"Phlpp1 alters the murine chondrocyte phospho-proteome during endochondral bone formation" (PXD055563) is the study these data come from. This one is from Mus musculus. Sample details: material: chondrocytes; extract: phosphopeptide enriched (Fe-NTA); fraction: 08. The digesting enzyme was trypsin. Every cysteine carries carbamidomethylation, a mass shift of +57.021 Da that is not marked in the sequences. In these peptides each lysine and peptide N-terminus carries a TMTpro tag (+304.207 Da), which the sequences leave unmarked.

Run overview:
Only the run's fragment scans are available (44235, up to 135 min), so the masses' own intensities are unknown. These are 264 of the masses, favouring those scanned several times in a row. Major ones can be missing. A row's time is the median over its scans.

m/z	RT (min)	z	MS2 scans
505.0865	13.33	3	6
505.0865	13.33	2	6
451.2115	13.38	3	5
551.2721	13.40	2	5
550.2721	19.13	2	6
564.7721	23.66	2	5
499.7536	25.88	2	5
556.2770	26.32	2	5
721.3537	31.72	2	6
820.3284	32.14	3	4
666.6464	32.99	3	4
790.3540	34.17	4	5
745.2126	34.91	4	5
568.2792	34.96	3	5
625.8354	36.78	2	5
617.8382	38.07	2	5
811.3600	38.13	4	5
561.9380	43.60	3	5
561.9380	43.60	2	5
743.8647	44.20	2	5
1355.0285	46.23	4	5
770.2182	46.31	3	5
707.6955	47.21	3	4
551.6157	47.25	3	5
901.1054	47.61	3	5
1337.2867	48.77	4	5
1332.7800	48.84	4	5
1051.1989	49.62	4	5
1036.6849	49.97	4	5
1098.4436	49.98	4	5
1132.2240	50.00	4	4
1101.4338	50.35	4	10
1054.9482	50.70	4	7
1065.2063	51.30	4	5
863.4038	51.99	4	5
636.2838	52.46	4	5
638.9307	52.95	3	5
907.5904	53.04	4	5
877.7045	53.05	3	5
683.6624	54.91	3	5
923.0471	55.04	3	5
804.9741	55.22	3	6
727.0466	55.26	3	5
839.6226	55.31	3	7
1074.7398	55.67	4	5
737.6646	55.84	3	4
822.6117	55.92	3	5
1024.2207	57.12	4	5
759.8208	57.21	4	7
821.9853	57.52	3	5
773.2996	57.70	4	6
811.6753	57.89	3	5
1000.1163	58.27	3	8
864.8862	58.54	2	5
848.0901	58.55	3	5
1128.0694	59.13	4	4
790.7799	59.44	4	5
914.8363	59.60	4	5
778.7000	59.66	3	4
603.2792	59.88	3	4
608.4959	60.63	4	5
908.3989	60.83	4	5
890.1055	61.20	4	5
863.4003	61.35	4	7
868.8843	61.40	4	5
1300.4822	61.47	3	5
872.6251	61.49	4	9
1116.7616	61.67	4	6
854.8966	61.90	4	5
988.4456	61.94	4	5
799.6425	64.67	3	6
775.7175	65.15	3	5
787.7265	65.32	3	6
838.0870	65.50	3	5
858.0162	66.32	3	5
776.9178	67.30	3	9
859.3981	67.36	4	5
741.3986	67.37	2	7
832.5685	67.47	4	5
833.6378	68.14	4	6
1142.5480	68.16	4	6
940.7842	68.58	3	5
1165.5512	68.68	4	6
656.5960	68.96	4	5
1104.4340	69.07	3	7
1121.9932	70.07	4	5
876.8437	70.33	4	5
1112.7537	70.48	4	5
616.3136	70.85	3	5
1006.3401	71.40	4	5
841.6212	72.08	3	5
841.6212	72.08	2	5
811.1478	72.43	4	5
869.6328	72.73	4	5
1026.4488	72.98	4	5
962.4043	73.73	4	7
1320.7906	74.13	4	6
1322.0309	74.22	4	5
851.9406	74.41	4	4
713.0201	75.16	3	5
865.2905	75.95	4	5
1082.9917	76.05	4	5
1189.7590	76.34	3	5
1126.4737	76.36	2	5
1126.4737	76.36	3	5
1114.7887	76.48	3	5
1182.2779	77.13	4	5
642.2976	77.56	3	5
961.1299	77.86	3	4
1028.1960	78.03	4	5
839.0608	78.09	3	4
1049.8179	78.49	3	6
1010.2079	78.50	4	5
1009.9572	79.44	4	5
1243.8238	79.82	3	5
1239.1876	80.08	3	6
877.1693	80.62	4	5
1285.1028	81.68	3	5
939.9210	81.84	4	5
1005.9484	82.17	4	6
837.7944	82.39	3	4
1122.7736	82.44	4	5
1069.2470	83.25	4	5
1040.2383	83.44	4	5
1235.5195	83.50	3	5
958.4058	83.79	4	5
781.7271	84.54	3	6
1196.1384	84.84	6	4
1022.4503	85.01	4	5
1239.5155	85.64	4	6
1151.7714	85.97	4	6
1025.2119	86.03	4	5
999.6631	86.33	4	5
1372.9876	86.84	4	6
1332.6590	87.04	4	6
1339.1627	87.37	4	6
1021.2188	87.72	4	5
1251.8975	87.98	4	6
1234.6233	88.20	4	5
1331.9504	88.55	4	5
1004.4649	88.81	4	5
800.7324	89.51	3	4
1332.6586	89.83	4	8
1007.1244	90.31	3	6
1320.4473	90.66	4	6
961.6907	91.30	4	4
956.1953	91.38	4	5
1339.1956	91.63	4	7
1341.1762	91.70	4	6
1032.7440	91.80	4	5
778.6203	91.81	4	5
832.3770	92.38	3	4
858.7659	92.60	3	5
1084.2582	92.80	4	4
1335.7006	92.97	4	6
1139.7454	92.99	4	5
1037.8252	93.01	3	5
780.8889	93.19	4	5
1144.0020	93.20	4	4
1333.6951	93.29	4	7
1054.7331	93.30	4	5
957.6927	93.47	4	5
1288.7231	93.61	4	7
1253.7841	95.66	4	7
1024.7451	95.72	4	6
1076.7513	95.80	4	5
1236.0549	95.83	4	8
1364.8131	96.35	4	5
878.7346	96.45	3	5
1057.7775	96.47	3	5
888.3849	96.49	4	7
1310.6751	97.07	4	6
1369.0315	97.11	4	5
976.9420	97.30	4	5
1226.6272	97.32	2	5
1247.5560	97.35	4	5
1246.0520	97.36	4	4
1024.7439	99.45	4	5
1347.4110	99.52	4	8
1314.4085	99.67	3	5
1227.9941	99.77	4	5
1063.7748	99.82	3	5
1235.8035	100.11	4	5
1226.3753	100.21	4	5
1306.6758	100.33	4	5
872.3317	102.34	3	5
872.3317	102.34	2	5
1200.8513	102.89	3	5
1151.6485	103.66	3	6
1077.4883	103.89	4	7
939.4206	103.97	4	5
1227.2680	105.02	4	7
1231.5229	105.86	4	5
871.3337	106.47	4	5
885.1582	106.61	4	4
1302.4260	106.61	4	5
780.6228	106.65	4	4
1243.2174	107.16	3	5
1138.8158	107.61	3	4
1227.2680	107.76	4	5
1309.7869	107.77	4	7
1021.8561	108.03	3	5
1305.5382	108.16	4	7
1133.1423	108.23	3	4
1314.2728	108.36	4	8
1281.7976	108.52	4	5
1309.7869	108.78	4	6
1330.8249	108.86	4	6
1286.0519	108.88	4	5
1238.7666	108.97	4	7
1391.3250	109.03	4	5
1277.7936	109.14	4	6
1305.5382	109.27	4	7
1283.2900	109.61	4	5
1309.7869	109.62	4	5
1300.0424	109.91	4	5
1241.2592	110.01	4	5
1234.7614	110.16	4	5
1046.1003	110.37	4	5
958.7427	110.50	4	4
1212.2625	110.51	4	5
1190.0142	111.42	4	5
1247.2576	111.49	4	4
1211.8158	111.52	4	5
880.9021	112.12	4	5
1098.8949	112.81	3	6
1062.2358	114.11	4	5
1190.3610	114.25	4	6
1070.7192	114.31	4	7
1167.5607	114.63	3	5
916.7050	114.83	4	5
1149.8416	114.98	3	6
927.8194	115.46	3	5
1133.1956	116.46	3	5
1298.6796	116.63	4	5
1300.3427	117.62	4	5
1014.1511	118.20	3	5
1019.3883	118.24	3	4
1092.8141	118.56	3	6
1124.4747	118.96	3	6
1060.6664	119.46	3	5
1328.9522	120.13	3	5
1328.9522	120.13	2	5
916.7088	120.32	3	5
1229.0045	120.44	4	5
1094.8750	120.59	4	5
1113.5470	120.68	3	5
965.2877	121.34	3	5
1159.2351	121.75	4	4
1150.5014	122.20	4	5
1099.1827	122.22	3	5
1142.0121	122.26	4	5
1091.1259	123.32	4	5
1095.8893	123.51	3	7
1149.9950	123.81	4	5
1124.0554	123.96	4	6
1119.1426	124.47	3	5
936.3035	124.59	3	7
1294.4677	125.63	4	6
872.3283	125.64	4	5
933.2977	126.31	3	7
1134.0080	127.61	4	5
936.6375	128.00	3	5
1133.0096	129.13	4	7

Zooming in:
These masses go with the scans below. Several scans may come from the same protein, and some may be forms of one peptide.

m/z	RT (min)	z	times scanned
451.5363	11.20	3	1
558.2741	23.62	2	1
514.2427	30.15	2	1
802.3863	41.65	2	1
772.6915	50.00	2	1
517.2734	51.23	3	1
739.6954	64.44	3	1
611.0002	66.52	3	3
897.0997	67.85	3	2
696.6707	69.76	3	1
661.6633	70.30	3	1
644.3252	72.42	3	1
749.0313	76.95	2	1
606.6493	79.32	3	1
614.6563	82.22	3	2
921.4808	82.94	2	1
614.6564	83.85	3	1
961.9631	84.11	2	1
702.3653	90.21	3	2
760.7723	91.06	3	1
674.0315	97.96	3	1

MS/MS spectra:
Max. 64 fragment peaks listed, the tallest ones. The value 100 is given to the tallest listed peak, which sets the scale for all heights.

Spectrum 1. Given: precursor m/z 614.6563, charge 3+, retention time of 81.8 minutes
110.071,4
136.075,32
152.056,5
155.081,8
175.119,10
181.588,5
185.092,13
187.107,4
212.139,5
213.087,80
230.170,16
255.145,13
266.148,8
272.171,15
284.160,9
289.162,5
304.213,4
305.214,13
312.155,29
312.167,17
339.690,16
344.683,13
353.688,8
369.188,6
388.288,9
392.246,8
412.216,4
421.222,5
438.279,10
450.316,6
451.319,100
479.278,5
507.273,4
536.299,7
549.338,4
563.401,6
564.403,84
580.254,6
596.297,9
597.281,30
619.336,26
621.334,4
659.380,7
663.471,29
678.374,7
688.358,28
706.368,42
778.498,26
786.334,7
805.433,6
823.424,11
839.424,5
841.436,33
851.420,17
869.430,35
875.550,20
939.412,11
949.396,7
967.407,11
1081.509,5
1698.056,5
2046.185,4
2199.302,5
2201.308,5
Peptide candidates:
#1 SSGT[Phospho]SYPDVLK, probability 90%
#2 SSGTS[Phospho]YPDVLK, probability 10%
The doubt is over which residue is modified.
Peak annotations (first sequence):
  136.075 Y immonium
  185.092 internal PD-28
  213.087 internal PD
  305.214 tag ion
  312.155 internal PDV
  392.246 b(1)
  438.279 y(5)^2+
  451.319 y(1)
  479.278 b(2)
  536.299 b(3)
  564.403 y(2)
  619.336 b(4)-98
  663.471 y(3)
  706.368 b(5)-98
  778.498 y(4)
  786.334 b(5)-18
  869.430 b(6)-98
  875.550 y(5)
  939.412 a(6)
  949.396 b(6)-18
  967.407 b(6)
  1081.509 b(8)-98

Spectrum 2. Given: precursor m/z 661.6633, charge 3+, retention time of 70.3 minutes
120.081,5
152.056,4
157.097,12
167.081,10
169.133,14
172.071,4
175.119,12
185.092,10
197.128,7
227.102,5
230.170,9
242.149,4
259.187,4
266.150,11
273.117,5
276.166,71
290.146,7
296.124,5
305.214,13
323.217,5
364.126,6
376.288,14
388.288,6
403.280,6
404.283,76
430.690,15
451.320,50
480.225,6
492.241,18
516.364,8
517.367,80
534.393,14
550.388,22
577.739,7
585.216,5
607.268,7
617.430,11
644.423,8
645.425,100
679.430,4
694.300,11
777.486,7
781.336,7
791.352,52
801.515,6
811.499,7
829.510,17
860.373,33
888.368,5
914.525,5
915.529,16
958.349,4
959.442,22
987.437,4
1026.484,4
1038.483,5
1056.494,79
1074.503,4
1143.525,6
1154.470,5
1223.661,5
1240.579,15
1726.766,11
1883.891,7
Peptide candidates:
#1 VLQPSPVS[Phospho]PSDTDTR, probability 99%
Peak annotations:
  157.097 internal PS-28
  167.081 internal PS-18
  169.133 internal PV-28
  175.119 y(1)
  185.092 internal PS
  197.128 internal PV
  242.149 internal LQ
  276.166 y(2)
  305.214 tag ion
  364.126 internal PVS[Phospho]
  376.288 a(1)
  404.283 b(1)
  430.690 y(8)-98^2+
  480.225 y(9)-98^2+
  492.241 y(4)
  517.367 b(2)
  577.739 y(10)^2+
  607.268 y(5)
  617.430 a(3)
  645.425 b(3)
  694.300 y(6)
  791.352 y(7)
  801.515 a(5)
  811.499 b(5)-18
  829.510 b(5)
  860.373 y(8)-98
  958.349 y(8)
  959.442 y(9)-98
  1056.494 y(10)-98
  1143.525 y(11)-98
  1154.470 y(10)
  1240.579 y(12)-98

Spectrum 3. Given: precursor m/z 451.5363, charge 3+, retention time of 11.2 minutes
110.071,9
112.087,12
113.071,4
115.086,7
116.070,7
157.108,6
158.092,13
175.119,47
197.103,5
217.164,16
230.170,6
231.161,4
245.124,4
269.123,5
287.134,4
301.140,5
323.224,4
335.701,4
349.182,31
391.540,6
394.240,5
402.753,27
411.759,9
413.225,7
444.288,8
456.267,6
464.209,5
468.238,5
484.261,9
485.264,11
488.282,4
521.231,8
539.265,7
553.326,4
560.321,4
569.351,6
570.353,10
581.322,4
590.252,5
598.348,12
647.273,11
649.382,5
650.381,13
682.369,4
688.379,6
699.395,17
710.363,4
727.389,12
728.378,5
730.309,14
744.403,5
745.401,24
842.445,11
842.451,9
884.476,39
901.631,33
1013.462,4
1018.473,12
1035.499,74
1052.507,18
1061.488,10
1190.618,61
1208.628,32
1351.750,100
Peptide candidates:
#1 RM[Oxidation]GS[Phospho]GDSSR, probability 90%
Peak annotations:
  112.087 R-17 immonium
  157.108 y(1)-18
  158.092 y(1)-17
  175.119 y(1)
  231.161 b(1)^2+
  245.124 y(2)-17
  349.182 y(3)
  464.209 y(4)
  521.231 y(5)
  590.252 y(6)-98
  647.273 y(7)-98

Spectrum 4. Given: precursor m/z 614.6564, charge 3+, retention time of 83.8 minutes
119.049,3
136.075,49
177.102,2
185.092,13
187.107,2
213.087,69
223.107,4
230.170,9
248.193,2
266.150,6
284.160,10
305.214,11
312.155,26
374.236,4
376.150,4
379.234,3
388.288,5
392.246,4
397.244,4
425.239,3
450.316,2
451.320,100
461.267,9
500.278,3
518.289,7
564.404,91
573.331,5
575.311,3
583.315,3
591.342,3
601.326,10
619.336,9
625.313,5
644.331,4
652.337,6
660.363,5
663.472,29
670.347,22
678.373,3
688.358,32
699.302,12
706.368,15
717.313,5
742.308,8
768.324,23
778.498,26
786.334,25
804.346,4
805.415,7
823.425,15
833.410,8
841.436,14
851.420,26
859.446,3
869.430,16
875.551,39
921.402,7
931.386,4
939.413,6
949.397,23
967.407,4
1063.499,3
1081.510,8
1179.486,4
Same precursor as scan 1, but 2 min later. A modification may sit on another residue here, which would move the fragments between the two sites. The peaks in common include scan 1's b(1), b(6), y(1), y(2), y(3), y(4) and y(5).
Peptide candidates:
#1 SS[Phospho]GTSYPDVLK, probability 90%
#2 S[Phospho]SGTSYPDVLK, probability 5%
The doubt is over which residue is modified.
Peak annotations (first sequence):
  136.075 Y immonium
  185.092 internal PD-28
  213.087 internal PD
  305.214 tag ion
  312.155 internal PDV
  376.150 internal YPD
  392.246 b(1)
  425.239 internal PDVL
  451.320 y(1)
  461.267 b(2)-98
  518.289 b(3)-98
  564.404 y(2)
  619.336 b(4)-98
  663.472 y(3)
  699.302 b(4)-18
  706.368 b(5)-98
  717.313 b(4)
  778.498 y(4)
  786.334 b(5)-18
  804.346 b(5)
  869.430 b(6)-98
  875.551 y(5)
  939.413 a(6)
  949.397 b(6)-18
  967.407 b(6)
  1081.510 b(8)-98
  1179.486 b(8)

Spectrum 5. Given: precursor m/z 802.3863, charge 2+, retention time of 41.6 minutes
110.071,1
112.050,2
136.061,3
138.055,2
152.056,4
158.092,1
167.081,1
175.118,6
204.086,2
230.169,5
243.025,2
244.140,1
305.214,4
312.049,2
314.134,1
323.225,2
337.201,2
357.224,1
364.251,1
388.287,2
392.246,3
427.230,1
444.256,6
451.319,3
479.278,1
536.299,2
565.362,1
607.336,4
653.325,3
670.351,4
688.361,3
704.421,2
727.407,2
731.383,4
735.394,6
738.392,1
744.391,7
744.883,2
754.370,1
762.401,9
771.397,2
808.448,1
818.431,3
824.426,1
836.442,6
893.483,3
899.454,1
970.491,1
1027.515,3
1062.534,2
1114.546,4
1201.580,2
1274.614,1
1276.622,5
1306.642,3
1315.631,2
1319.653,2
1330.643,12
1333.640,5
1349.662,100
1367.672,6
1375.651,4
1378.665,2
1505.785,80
Peptide candidates:
#1 SSGAQTPESLS[Phospho]R, probability 95%
Peak annotations:
  158.092 y(1)-17
  175.118 y(1)
  244.140 y(2)-98
  305.214 tag ion
  357.224 y(3)-98
  364.251 a(1)
  392.246 b(1)
  444.256 y(4)-98
  479.278 b(2)
  536.299 b(3)
  607.336 b(4)
  670.351 y(6)-98
  735.394 b(5)
  771.397 y(7)-98
  808.448 a(6)
  818.431 b(6)-18
  836.442 b(6)
  899.454 y(8)-98
  970.491 y(9)-98
  1027.515 y(10)-98
  1062.534 b(8)
  1114.546 y(11)-98

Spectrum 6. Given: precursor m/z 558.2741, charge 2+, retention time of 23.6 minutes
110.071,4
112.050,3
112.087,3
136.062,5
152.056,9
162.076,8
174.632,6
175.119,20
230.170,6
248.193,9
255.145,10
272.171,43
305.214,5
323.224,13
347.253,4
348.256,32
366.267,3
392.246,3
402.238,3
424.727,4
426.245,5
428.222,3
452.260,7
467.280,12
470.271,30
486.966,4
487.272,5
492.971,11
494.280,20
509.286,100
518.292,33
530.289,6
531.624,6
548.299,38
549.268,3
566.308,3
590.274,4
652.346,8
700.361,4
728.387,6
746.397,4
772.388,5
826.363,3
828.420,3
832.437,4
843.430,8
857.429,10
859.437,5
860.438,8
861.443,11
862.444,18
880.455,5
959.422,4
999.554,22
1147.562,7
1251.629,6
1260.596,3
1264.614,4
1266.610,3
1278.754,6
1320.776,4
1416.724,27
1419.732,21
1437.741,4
Peptide candidates:
#1 SSS[Phospho]PTPR, probability 80%
#2 SS[Phospho]SPTPR, probability 10%
#3 SSSPT[Phospho]PR, probability 5%
The doubt is over which residue is modified.
Peak annotations (first sequence):
  112.087 R-17 immonium
  175.119 y(1)
  255.145 y(2)-17
  272.171 y(2)
  305.214 tag ion
  392.246 b(1)
  452.260 y(4)-18
  470.271 y(4)
  509.286 prec-98^2+
  548.299 b(3)-98
  549.268 prec-18^2+
  746.397 b(5)-98
  826.363 b(5)-18

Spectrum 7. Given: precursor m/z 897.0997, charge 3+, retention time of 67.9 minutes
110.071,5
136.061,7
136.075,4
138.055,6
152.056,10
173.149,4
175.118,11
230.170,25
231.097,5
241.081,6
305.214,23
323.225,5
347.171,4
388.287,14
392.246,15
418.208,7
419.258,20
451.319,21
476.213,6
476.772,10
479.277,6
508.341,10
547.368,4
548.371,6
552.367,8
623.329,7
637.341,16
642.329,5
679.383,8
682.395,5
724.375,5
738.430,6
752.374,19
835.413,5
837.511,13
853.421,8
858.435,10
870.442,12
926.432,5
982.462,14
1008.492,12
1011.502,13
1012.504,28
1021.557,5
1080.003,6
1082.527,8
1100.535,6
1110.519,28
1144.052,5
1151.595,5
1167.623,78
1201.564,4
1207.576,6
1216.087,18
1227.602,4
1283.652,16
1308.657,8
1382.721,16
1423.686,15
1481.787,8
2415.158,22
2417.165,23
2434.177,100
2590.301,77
Peptide candidates:
#1 SSGSETEQVVDFS[Phospho]DRETK, probability 99%
Peak annotations:
  305.214 tag ion
  392.246 b(1)
  419.258 y(4)^2+
  451.319 y(1)
  476.772 y(5)^2+
  479.277 b(2)
  552.367 y(2)
  623.329 b(4)
  642.329 y(8)-98^2+
  724.375 a(5)
  752.374 b(5)
  835.413 b(6)-18
  837.511 y(4)
  853.421 b(6)
  982.462 b(7)
  1021.557 y(6)-98
  1082.527 a(8)
  1100.535 y(17)-98^2+
  1110.519 b(8)
  1283.652 y(8)-98
  1308.657 b(10)
  1382.721 y(9)-98
  1423.686 b(11)
  1481.787 y(10)-98

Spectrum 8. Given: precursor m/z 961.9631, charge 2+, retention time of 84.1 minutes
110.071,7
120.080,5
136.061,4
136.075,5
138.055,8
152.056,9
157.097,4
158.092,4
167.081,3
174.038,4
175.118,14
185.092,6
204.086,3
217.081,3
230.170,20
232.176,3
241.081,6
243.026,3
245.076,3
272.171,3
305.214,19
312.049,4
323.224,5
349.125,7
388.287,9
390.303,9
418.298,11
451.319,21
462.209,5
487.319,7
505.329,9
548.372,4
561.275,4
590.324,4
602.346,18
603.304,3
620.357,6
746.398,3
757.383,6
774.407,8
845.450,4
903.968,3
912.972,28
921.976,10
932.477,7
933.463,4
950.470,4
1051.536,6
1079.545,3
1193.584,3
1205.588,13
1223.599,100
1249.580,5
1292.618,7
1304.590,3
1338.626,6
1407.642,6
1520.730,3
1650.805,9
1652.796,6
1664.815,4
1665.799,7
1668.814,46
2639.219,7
Peptide candidates:
#1 LS[Phospho]N[Deamidated]GSFSAPSLTNSR, probability 90%
Peak annotations:
  120.080 F immonium
  157.097 internal PS-28
  158.092 y(1)-17
  167.081 internal PS-18
  175.118 y(1)
  185.092 internal PS
  305.214 tag ion
  390.303 a(1)
  418.298 b(1)
  487.319 b(2)-98
  590.324 y(5)
  602.346 b(3)-98
  746.398 b(5)-98
  757.383 y(7)-17
  774.407 y(7)
  845.450 y(8)
  912.972 prec-98^2+
  932.477 y(9)
  1051.536 b(8)-98
  1079.545 y(10)
  1205.588 y(12)-18
  1223.599 y(12)
  1338.626 y(13)
  1407.642 y(14)-98

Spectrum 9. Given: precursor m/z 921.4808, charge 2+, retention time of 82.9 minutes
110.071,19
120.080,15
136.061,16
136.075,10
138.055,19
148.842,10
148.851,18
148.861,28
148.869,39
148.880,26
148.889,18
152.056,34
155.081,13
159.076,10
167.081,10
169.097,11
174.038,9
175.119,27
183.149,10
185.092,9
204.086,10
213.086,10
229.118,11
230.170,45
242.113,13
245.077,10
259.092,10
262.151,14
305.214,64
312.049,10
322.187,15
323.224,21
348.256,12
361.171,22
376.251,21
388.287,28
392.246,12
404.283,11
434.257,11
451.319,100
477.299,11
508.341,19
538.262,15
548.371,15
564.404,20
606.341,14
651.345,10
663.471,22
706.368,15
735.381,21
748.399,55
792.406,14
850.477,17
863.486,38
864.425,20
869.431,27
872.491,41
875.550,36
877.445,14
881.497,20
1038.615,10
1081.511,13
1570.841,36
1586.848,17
Peptide candidates:
#1 SSGTS[Phospho]YPDVLK, probability 40%
#2 SSGT[Phospho]SYPDVLK, probability 30%
#3 SS[Phospho]GTSYPDVLK, probability 25%
The doubt is over which residue is modified.
Peak annotations (first sequence):
  136.075 Y immonium
  305.214 tag ion
  392.246 b(1)
  451.319 y(1)
  564.404 y(2)
  663.471 y(3)
  706.368 b(5)-98
  869.431 b(6)-98
  872.491 prec-98^2+
  875.550 y(5)
  1038.615 y(6)
  1081.511 b(8)-98

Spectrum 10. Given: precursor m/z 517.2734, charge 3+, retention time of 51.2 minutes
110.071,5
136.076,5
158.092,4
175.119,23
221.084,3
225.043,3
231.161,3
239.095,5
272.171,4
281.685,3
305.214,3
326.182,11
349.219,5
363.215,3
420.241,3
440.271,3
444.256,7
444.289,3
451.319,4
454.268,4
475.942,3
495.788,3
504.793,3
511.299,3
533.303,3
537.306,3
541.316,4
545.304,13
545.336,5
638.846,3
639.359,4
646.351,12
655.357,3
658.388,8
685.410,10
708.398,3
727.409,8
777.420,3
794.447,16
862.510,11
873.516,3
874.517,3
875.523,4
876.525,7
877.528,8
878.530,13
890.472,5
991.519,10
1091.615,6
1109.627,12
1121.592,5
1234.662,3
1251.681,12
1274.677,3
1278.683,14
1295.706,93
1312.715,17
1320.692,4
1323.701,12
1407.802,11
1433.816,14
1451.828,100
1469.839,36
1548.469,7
Peptide candidates:
#1 RTYS[Phospho]LTTPAR, probability 99%
Peak annotations:
  136.076 Y immonium
  158.092 y(1)-17
  175.119 y(1)
  231.161 b(1)^2+
  281.685 b(2)^2+
  305.214 tag ion
  326.182 y(3)-17
  363.215 b(3)^2+
  444.256 y(4)
  454.268 b(5)-98^2+
  504.793 b(6)-98^2+
  545.304 y(5)
  545.336 b(2)-17
  639.359 b(9)-98^2+
  658.388 y(6)
  708.398 b(3)-17
  727.409 y(7)-98
  794.447 b(4)-98
  890.472 y(8)-98
  991.519 y(9)-98
  1109.627 b(7)-98

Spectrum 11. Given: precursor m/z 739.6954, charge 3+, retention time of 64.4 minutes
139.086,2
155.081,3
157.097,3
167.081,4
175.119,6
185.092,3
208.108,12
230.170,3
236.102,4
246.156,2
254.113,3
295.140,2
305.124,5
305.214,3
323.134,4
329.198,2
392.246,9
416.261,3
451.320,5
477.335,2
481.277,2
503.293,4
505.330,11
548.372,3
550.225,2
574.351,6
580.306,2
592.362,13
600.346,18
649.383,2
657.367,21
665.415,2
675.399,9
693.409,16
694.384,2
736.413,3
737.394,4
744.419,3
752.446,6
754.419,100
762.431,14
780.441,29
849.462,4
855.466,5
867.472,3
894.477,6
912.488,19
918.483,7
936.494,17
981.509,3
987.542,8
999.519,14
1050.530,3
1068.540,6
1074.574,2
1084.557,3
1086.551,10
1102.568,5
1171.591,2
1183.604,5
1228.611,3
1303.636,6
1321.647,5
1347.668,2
Peptide candidates:
#1 SLSTSSS[Phospho]PSSGTPGPSGLAR, probability 98%
Peak annotations:
  155.081 internal PG
  157.097 internal PS-28
  167.081 internal PS-18
  175.119 y(1)
  185.092 internal PS
  246.156 y(2)
  305.214 tag ion
  392.246 b(1)
  416.261 y(4)
  477.335 a(2)
  503.293 y(5)
  505.330 b(2)
  574.351 b(3)-18
  592.362 b(3)
  600.346 y(6)
  657.367 y(7)
  665.415 a(4)
  675.399 b(4)-18
  693.409 b(4)
  736.413 y(8)-18
  737.394 y(8)-17
  752.446 a(5)
  754.419 y(8)
  762.431 b(5)-18
  780.441 b(5)
  849.462 b(6)-18
  855.466 y(9)
  867.472 b(6)
  894.477 y(10)-18
  912.488 y(10)
  936.494 b(7)-98
  981.509 y(11)-18
  999.519 y(11)
  1068.540 y(12)-18
  1086.551 y(12)
  1183.604 y(13)

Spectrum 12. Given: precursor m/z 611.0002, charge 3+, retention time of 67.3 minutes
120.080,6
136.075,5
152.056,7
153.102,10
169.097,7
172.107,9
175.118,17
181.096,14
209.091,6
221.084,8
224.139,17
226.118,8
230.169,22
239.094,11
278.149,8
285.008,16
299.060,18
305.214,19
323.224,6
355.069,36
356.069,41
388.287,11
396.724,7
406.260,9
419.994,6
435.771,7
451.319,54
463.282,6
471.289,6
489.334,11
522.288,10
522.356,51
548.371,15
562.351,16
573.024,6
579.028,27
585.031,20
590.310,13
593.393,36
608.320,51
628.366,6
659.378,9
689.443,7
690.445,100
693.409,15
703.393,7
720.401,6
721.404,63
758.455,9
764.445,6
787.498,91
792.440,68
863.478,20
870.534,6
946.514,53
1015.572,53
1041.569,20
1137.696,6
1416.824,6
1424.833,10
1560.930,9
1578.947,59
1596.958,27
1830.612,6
Peptide candidates:
#1 TDSLAAT[Phospho]PPAAK, probability 99%
Peak annotations:
  169.097 internal PA
  305.214 tag ion
  406.260 b(1)
  435.771 y(6)-98^2+
  451.319 y(1)
  471.289 y(7)-98^2+
  522.356 y(2)
  590.310 b(3)-18
  593.393 y(3)
  608.320 b(3)
  690.445 y(4)
  693.409 a(4)
  703.393 b(4)-18
  721.404 b(4)
  764.445 a(5)
  787.498 y(5)
  792.440 b(5)
  863.478 b(6)
  870.534 y(6)-98
  946.514 b(7)-98

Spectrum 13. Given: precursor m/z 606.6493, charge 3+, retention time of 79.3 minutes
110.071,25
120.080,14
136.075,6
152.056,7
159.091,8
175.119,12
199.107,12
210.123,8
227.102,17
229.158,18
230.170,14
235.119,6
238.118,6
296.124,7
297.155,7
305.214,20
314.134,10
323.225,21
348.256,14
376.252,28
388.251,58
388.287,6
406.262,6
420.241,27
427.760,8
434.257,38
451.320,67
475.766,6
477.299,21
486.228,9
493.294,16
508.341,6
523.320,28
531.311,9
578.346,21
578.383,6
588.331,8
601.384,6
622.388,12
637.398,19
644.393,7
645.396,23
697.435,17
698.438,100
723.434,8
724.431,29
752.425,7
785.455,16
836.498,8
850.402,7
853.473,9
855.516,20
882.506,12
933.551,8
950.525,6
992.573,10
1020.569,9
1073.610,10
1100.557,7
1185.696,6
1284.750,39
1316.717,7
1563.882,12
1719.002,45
Peptide candidates:
#1 T[Phospho]PPTSPESWK, probability 60%
#2 TPPTS[Phospho]PESWK, probability 35%
The doubt is over which residue is modified.
Peak annotations (first sequence):
  159.091 W immonium
  305.214 tag ion
  451.320 y(1)
  475.766 y(5)^2+
  486.228 b(1)
  637.398 y(2)
  724.431 y(3)
  850.402 b(5)-18
  853.473 y(4)
  950.525 y(5)

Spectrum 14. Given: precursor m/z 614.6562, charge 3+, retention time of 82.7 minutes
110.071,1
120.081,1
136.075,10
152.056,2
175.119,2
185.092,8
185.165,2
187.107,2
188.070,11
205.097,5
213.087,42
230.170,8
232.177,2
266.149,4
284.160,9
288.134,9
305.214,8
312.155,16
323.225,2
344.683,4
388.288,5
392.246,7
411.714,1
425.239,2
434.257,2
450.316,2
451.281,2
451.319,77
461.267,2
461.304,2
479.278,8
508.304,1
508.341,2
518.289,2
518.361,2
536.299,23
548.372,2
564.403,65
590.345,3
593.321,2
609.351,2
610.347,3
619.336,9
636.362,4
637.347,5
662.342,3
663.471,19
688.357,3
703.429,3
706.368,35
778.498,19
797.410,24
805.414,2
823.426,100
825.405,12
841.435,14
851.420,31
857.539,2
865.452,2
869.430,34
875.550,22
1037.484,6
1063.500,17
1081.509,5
The same precursor as scan 1. A modification may sit on another residue here, which would move the fragments between the two sites. The peaks in common include scan 1's b(1), b(2), b(3), y(1), y(2), y(3), y(4) and y(5).
Peptide candidates:
#1 SSGTS[Phospho]YPDVLK, probability 98%
Peak annotations:
  136.075 Y immonium
  185.092 internal PD-28
  213.087 internal PD
  305.214 tag ion
  312.155 internal PDV
  392.246 b(1)
  425.239 internal PDVL
  451.281 a(2)
  451.319 y(1)
  461.267 b(2)-18
  479.278 b(2)
  508.304 a(3)
  518.289 b(3)-18
  536.299 b(3)
  564.403 y(2)
  609.351 a(4)
  619.336 b(4)-18
  637.347 b(4)
  663.471 y(3)
  706.368 b(5)-98
  778.498 y(4)
  857.539 y(5)-18
  869.430 b(6)-98
  875.550 y(5)
  1081.509 b(8)-98

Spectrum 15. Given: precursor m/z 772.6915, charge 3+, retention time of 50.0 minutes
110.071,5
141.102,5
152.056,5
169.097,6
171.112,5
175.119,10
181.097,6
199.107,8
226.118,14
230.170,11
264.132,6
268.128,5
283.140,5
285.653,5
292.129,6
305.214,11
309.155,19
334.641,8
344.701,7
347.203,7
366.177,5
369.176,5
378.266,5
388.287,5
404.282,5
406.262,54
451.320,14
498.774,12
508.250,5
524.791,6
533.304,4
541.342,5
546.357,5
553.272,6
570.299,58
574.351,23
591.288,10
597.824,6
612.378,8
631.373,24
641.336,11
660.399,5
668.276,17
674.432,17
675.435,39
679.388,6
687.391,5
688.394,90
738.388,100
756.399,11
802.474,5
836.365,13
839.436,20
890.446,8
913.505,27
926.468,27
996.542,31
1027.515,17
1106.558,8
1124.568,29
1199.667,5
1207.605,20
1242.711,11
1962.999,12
Peptide candidates:
#1 TPAGGPQT[Phospho]PTSTPAPGS[Phospho]ATR, probability 95%
Peak annotations:
  141.102 internal PA-28
  169.097 internal PA
  171.112 internal PT-28
  175.119 y(1)
  181.097 internal PT-18
  199.107 internal PT
  226.118 internal PQ
  283.140 internal GPQ
  285.653 y(6)-98^2+
  305.214 tag ion
  334.641 y(6)^2+
  347.203 y(3)
  378.266 a(1)
  406.262 b(1)
  508.250 internal PAGGPQ
  546.357 a(3)
  570.299 y(6)-98
  574.351 b(3)
  631.373 b(4)
  641.336 y(7)-98
  660.399 a(5)
  668.276 y(6)
  688.394 b(5)
  738.388 y(8)-98
  836.365 y(8)
  839.436 y(9)-98
  913.505 b(7)
  926.468 y(10)-98
  996.542 b(8)-98
  1027.515 y(11)-98
  1124.568 y(12)-98

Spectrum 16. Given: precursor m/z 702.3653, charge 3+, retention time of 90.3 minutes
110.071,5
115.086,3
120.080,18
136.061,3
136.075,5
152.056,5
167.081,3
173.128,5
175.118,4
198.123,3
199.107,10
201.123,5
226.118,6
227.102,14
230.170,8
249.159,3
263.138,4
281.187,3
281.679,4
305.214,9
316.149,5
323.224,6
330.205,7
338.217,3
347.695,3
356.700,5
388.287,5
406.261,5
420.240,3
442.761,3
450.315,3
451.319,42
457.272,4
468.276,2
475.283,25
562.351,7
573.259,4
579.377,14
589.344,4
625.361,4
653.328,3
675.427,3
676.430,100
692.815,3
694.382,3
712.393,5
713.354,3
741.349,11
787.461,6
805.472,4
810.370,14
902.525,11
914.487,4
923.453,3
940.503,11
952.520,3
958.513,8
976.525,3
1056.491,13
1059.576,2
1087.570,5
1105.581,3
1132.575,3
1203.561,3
Peptide candidates:
#1 TS[Phospho]PASLDFPEPQK, probability 99%
Peak annotations:
  120.080 F immonium
  173.128 internal SL-28
  198.123 internal PQ-28
  199.107 internal PE-28
  201.123 internal SL
  226.118 internal PQ
  227.102 internal PE
  281.679 y(2)-17^2+
  305.214 tag ion
  316.149 internal SLD
  330.205 y(3)-17^2+
  406.261 b(1)
  442.761 y(5)-18^2+
  451.319 y(1)
  475.283 b(2)-98
  562.351 y(2)-17
  573.259 b(2)
  579.377 y(2)
  676.430 y(3)
  713.354 a(4)
  741.349 b(4)
  787.461 y(4)-18
  805.472 y(4)
  810.370 b(5)-18
  902.525 y(5)
  923.453 b(6)-18
  958.513 b(7)-98
  1056.491 b(7)
  1105.581 b(8)-98
  1203.561 b(8)

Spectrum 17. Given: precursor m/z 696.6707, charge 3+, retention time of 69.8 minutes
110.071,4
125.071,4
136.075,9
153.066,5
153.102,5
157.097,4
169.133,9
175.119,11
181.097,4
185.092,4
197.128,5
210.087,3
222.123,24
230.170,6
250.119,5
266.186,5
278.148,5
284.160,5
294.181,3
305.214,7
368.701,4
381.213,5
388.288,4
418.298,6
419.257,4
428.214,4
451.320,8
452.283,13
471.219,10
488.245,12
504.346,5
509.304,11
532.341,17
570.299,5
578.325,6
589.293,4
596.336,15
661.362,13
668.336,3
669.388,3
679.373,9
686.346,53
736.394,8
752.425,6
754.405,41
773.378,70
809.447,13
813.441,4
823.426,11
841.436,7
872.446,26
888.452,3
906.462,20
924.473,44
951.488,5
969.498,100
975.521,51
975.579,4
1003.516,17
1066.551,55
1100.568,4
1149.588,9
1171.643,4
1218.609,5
Peptide candidates:
#1 FGSTGST[Phospho]PPVSPTPSER, probability 98%
Peak annotations:
  157.097 internal SP-28
  169.133 internal PV-28
  175.119 y(1)
  185.092 internal SP
  197.128 internal PV
  284.160 internal PVS
  294.181 internal PPV
  305.214 tag ion
  381.213 internal PPVS
  428.214 y(8)-17^2+
  452.283 b(1)
  471.219 y(4)-17
  488.245 y(4)
  509.304 b(2)
  578.325 b(3)-18
  589.293 y(5)
  596.336 b(3)
  668.336 y(6)-18
  679.373 b(4)-18
  686.346 y(6)
  736.394 b(5)-18
  754.405 b(5)
  773.378 y(7)
  813.441 a(6)
  823.426 b(6)-18
  841.436 b(6)
  872.446 y(8)
  924.473 b(7)-98
  951.488 y(9)-18
  969.498 y(9)
  1066.551 y(10)
  1149.588 y(11)-98

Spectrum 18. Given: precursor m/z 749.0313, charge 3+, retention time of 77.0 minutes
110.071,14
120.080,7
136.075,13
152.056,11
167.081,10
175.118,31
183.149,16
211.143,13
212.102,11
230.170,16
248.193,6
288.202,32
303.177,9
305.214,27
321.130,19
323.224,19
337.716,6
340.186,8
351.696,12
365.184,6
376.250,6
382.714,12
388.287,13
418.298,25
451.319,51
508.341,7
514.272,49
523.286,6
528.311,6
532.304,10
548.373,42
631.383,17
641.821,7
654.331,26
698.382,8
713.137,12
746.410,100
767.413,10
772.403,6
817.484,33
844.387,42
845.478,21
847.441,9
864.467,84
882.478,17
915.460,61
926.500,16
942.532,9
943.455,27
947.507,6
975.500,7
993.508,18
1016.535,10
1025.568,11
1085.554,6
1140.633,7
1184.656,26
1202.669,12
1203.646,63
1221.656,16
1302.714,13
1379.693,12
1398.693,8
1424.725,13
Peptide candidates:
#1 RTS[Phospho]DVPLEPLAS[Phospho]PNQR isolated at M+1, probability 55%
#2 RT[Phospho]SDVPLEPLAS[Phospho]PNQR isolated at M+1, probability 45%
The doubt is over which residue is modified.
Peak annotations (first sequence):
  175.118 y(1)
  183.149 internal PL-28
  211.143 internal PL
  212.102 internal PN
  303.177 y(2)
  305.214 tag ion
  340.186 internal PLE
  365.184 b(3)^2+
  514.272 y(4)
  528.311 b(7)-98^2+
  631.383 b(3)-98
  641.821 b(8)^2+
  654.331 y(6)-98
  746.410 b(4)-98
  767.413 y(7)-98
  844.387 b(4)
  845.478 b(5)-98
  864.467 y(8)-98
  915.460 a(5)
  942.532 b(6)-98
  943.455 b(5)
  993.508 y(9)-98
  1184.656 b(8)-98
  1203.646 y(11)-98
  1302.714 y(12)-98
  1379.693 b(9)

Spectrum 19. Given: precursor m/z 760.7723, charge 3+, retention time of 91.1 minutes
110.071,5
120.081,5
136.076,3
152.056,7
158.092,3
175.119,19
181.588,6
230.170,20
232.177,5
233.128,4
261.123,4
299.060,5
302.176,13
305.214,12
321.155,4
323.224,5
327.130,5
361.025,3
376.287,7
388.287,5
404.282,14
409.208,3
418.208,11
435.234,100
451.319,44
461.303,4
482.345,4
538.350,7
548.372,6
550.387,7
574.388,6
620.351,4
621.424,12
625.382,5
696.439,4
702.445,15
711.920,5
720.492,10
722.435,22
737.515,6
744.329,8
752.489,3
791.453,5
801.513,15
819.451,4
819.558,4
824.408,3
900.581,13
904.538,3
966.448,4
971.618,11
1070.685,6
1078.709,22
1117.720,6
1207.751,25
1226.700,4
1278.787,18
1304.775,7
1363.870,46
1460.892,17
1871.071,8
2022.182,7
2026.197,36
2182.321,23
Peptide candidates:
#1 KLLDEALS[Phospho]PSSK, probability 99%
Peak annotations:
  305.214 tag ion
  451.319 y(1)
  482.345 b(3)^2+
  538.350 y(2)
  625.382 y(3)
  696.439 b(7)^2+
  722.435 y(4)
  737.515 b(1)
  791.453 y(5)-98
  904.538 y(6)-98
  1078.709 b(4)
  1207.751 b(5)
  1278.787 b(6)
  1460.892 b(8)-98

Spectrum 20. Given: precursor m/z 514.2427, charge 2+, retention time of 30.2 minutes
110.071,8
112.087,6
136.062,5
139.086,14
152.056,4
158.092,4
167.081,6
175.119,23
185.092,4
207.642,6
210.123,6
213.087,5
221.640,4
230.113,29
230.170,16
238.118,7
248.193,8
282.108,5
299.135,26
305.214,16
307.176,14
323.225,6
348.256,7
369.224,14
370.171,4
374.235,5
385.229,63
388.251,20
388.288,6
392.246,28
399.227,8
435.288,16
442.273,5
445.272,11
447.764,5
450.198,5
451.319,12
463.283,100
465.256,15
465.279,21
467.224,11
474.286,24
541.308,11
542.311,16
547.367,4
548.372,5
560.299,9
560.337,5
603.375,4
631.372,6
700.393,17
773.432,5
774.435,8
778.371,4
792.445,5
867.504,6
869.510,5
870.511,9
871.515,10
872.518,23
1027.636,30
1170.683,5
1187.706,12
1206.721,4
Peptide candidates:
#1 SAPAS[Phospho]PN, probability 99%
Peak annotations:
  213.087 y(2)-17
  230.113 y(2)
  299.135 y(3)-98
  305.214 tag ion
  370.171 y(4)-98
  392.246 b(1)
  435.288 a(2)
  445.272 b(2)-18
  463.283 b(2)
  465.256 prec-98^2+
  467.224 y(5)-98
  560.337 b(3)
  603.375 a(4)
  631.372 b(4)
  700.393 b(5)-98

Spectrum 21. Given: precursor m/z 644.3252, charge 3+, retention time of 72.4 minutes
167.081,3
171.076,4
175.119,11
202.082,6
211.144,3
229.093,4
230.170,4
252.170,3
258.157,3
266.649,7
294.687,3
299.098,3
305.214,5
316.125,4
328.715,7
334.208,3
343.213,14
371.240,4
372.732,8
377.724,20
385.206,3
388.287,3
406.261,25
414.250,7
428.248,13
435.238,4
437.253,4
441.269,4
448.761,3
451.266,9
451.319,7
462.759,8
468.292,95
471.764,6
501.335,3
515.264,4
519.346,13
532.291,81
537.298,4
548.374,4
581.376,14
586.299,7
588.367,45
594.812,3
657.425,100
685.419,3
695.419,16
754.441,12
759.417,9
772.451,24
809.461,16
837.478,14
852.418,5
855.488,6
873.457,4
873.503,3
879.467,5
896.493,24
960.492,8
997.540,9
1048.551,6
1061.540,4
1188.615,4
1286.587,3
Peptide candidates:
#1 TIS[Phospho]PSTSNNIPLM[Oxidation]R, probability 99%
Peak annotations:
  175.119 y(1)
  258.157 y(2)-64
  266.649 y(4)^2+
  305.214 tag ion
  316.125 internal SNN
  371.240 y(3)-64
  406.261 b(1)
  435.238 y(3)
  468.292 y(4)-64
  501.335 b(2)-18
  515.264 y(4)-17
  519.346 b(2)
  532.291 y(4)
  581.376 y(5)-64
  588.367 b(3)-98
  685.419 b(4)-98
  695.419 y(6)-64
  759.417 y(6)
  772.451 b(5)-98
  809.461 y(7)-64
  852.418 b(5)-18
  873.457 y(7)
  873.503 b(6)-98
  896.493 y(8)-64
  960.492 y(8)
  997.540 y(9)-64
  1061.540 y(9)
  1188.615 b(9)-98
  1286.587 b(9)

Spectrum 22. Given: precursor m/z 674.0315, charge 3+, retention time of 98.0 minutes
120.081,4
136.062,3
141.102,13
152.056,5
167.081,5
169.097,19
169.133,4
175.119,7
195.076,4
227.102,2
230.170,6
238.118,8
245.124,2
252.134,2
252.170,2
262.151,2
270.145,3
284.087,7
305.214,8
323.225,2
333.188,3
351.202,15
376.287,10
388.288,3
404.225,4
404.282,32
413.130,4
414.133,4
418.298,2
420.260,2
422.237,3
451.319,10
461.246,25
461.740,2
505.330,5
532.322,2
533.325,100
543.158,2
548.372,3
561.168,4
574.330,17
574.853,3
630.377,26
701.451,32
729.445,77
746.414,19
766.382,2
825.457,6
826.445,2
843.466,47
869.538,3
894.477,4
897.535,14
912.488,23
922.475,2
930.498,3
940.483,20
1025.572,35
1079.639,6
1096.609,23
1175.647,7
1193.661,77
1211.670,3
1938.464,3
Peptide candidates:
#1 VEPVPAIS[Phospho]PATLGAASR, probability 99%
Peak annotations:
  141.102 internal PA-28
  169.097 internal PA
  175.119 y(1)
  227.102 internal EP
  245.124 y(2)-17
  252.134 internal PAT-18
  262.151 y(2)
  270.145 internal PAT
  305.214 tag ion
  333.188 y(3)
  376.287 a(1)
  404.225 y(4)
  404.282 b(1)
  422.237 y(9)^2+
  461.246 y(5)
  505.330 a(2)
  533.325 b(2)
  574.330 y(6)
  630.377 b(3)
  701.451 a(4)
  729.445 b(4)
  746.414 y(8)
  825.457 y(9)-18
  826.445 y(9)-17
  843.466 y(9)
  869.538 a(6)
  897.535 b(6)
  912.488 y(10)-98
  1025.572 y(11)-98
  1079.639 b(8)-98
  1096.609 y(12)-98
  1193.661 y(13)-98

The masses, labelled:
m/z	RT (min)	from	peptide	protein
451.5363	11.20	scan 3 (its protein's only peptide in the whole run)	RM[Oxidation]GS[Phospho]GDSSR	Phf10 (rests on one peptide)
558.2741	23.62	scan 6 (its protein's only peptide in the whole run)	SSS[Phospho]PTPR (site uncertain)	Jade3 (rests on one peptide)
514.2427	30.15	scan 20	SAPAS[Phospho]PN	Foxk2
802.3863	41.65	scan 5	SSGAQTPESLS[Phospho]R	Foxk2
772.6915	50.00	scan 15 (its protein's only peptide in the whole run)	TPAGGPQT[Phospho]PTSTPAPGS[Phospho]ATR	Ess2 (rests on one peptide)
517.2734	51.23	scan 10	RTYS[Phospho]LTTPAR	Irs2
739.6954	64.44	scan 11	SLSTSSS[Phospho]PSSGTPGPSGLAR	Mrtfa
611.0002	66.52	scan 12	TDSLAAT[Phospho]PPAAK	Irs2
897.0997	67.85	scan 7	SSGSETEQVVDFS[Phospho]DRETK	Kat7
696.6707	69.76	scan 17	FGSTGST[Phospho]PPVSPTPSER	Mrtfa
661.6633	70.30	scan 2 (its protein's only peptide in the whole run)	VLQPSPVS[Phospho]PSDTDTR	Gemin4 (rests on one peptide)
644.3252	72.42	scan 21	TIS[Phospho]PSTSNNIPLM[Oxidation]R	Prkd3 (or a close relative)
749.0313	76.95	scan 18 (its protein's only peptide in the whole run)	RTS[Phospho]DVPLEPLAS[Phospho]PNQR isolated at M+1 (site uncertain)	Fam171a1 (rests on one peptide)
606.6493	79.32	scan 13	T[Phospho]PPTSPESWK (site uncertain)	Champ1
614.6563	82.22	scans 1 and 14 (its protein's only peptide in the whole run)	SSGTS[Phospho]YPDVLK	PRSS1 of Bos taurus, a contaminant (rests on one peptide)
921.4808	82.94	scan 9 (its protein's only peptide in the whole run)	SSGTS[Phospho]YPDVLK (site uncertain)	PRSS1 of Bos taurus, a contaminant (rests on one peptide)
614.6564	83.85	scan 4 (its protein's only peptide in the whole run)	SS[Phospho]GTSYPDVLK (site uncertain)	PRSS1 of Bos taurus, a contaminant (rests on one peptide)
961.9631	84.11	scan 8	LS[Phospho]N[Deamidated]GSFSAPSLTNSR	Prkd3
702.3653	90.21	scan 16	TS[Phospho]PASLDFPEPQK	Champ1
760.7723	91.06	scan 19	KLLDEALS[Phospho]PSSK	Champ1
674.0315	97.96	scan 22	VEPVPAIS[Phospho]PATLGAASR	Foxk2

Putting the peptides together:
- Scans 5, 20 and 22: 3 peptides of Forkhead box protein K2 (Foxk2, Q3UCQ1). These scans cover residues 360-366, 375-386 and 519-535 of its 651 residues.
- Scans 8 and 21: 2 peptides of Serine/threonine-protein kinase D3 (Prkd3, Q8K1Y2). These scans cover residues 40-54 and 389-402 of its 889 residues. 1 of the peptides could also come from a close relative.
- Scans 10 and 12: 2 peptides of Insulin receptor substrate 2 (Irs2, P81122). These scans cover residues 341-352 and 570-579 of its 1321 residues.
- Scans 11 and 17: 2 peptides of Myocardin-related transcription factor A (Mrtfa, Q8K4J6). These scans cover residues 349-368 and 482-498 of its 964 residues.
- Scans 13, 16 and 19: 3 peptides of Chromosome alignment-maintaining phosphoprotein 1 (Champ1, Q8K327). These scans cover residues 371-380, 447-459 and 596-607 of its 802 residues.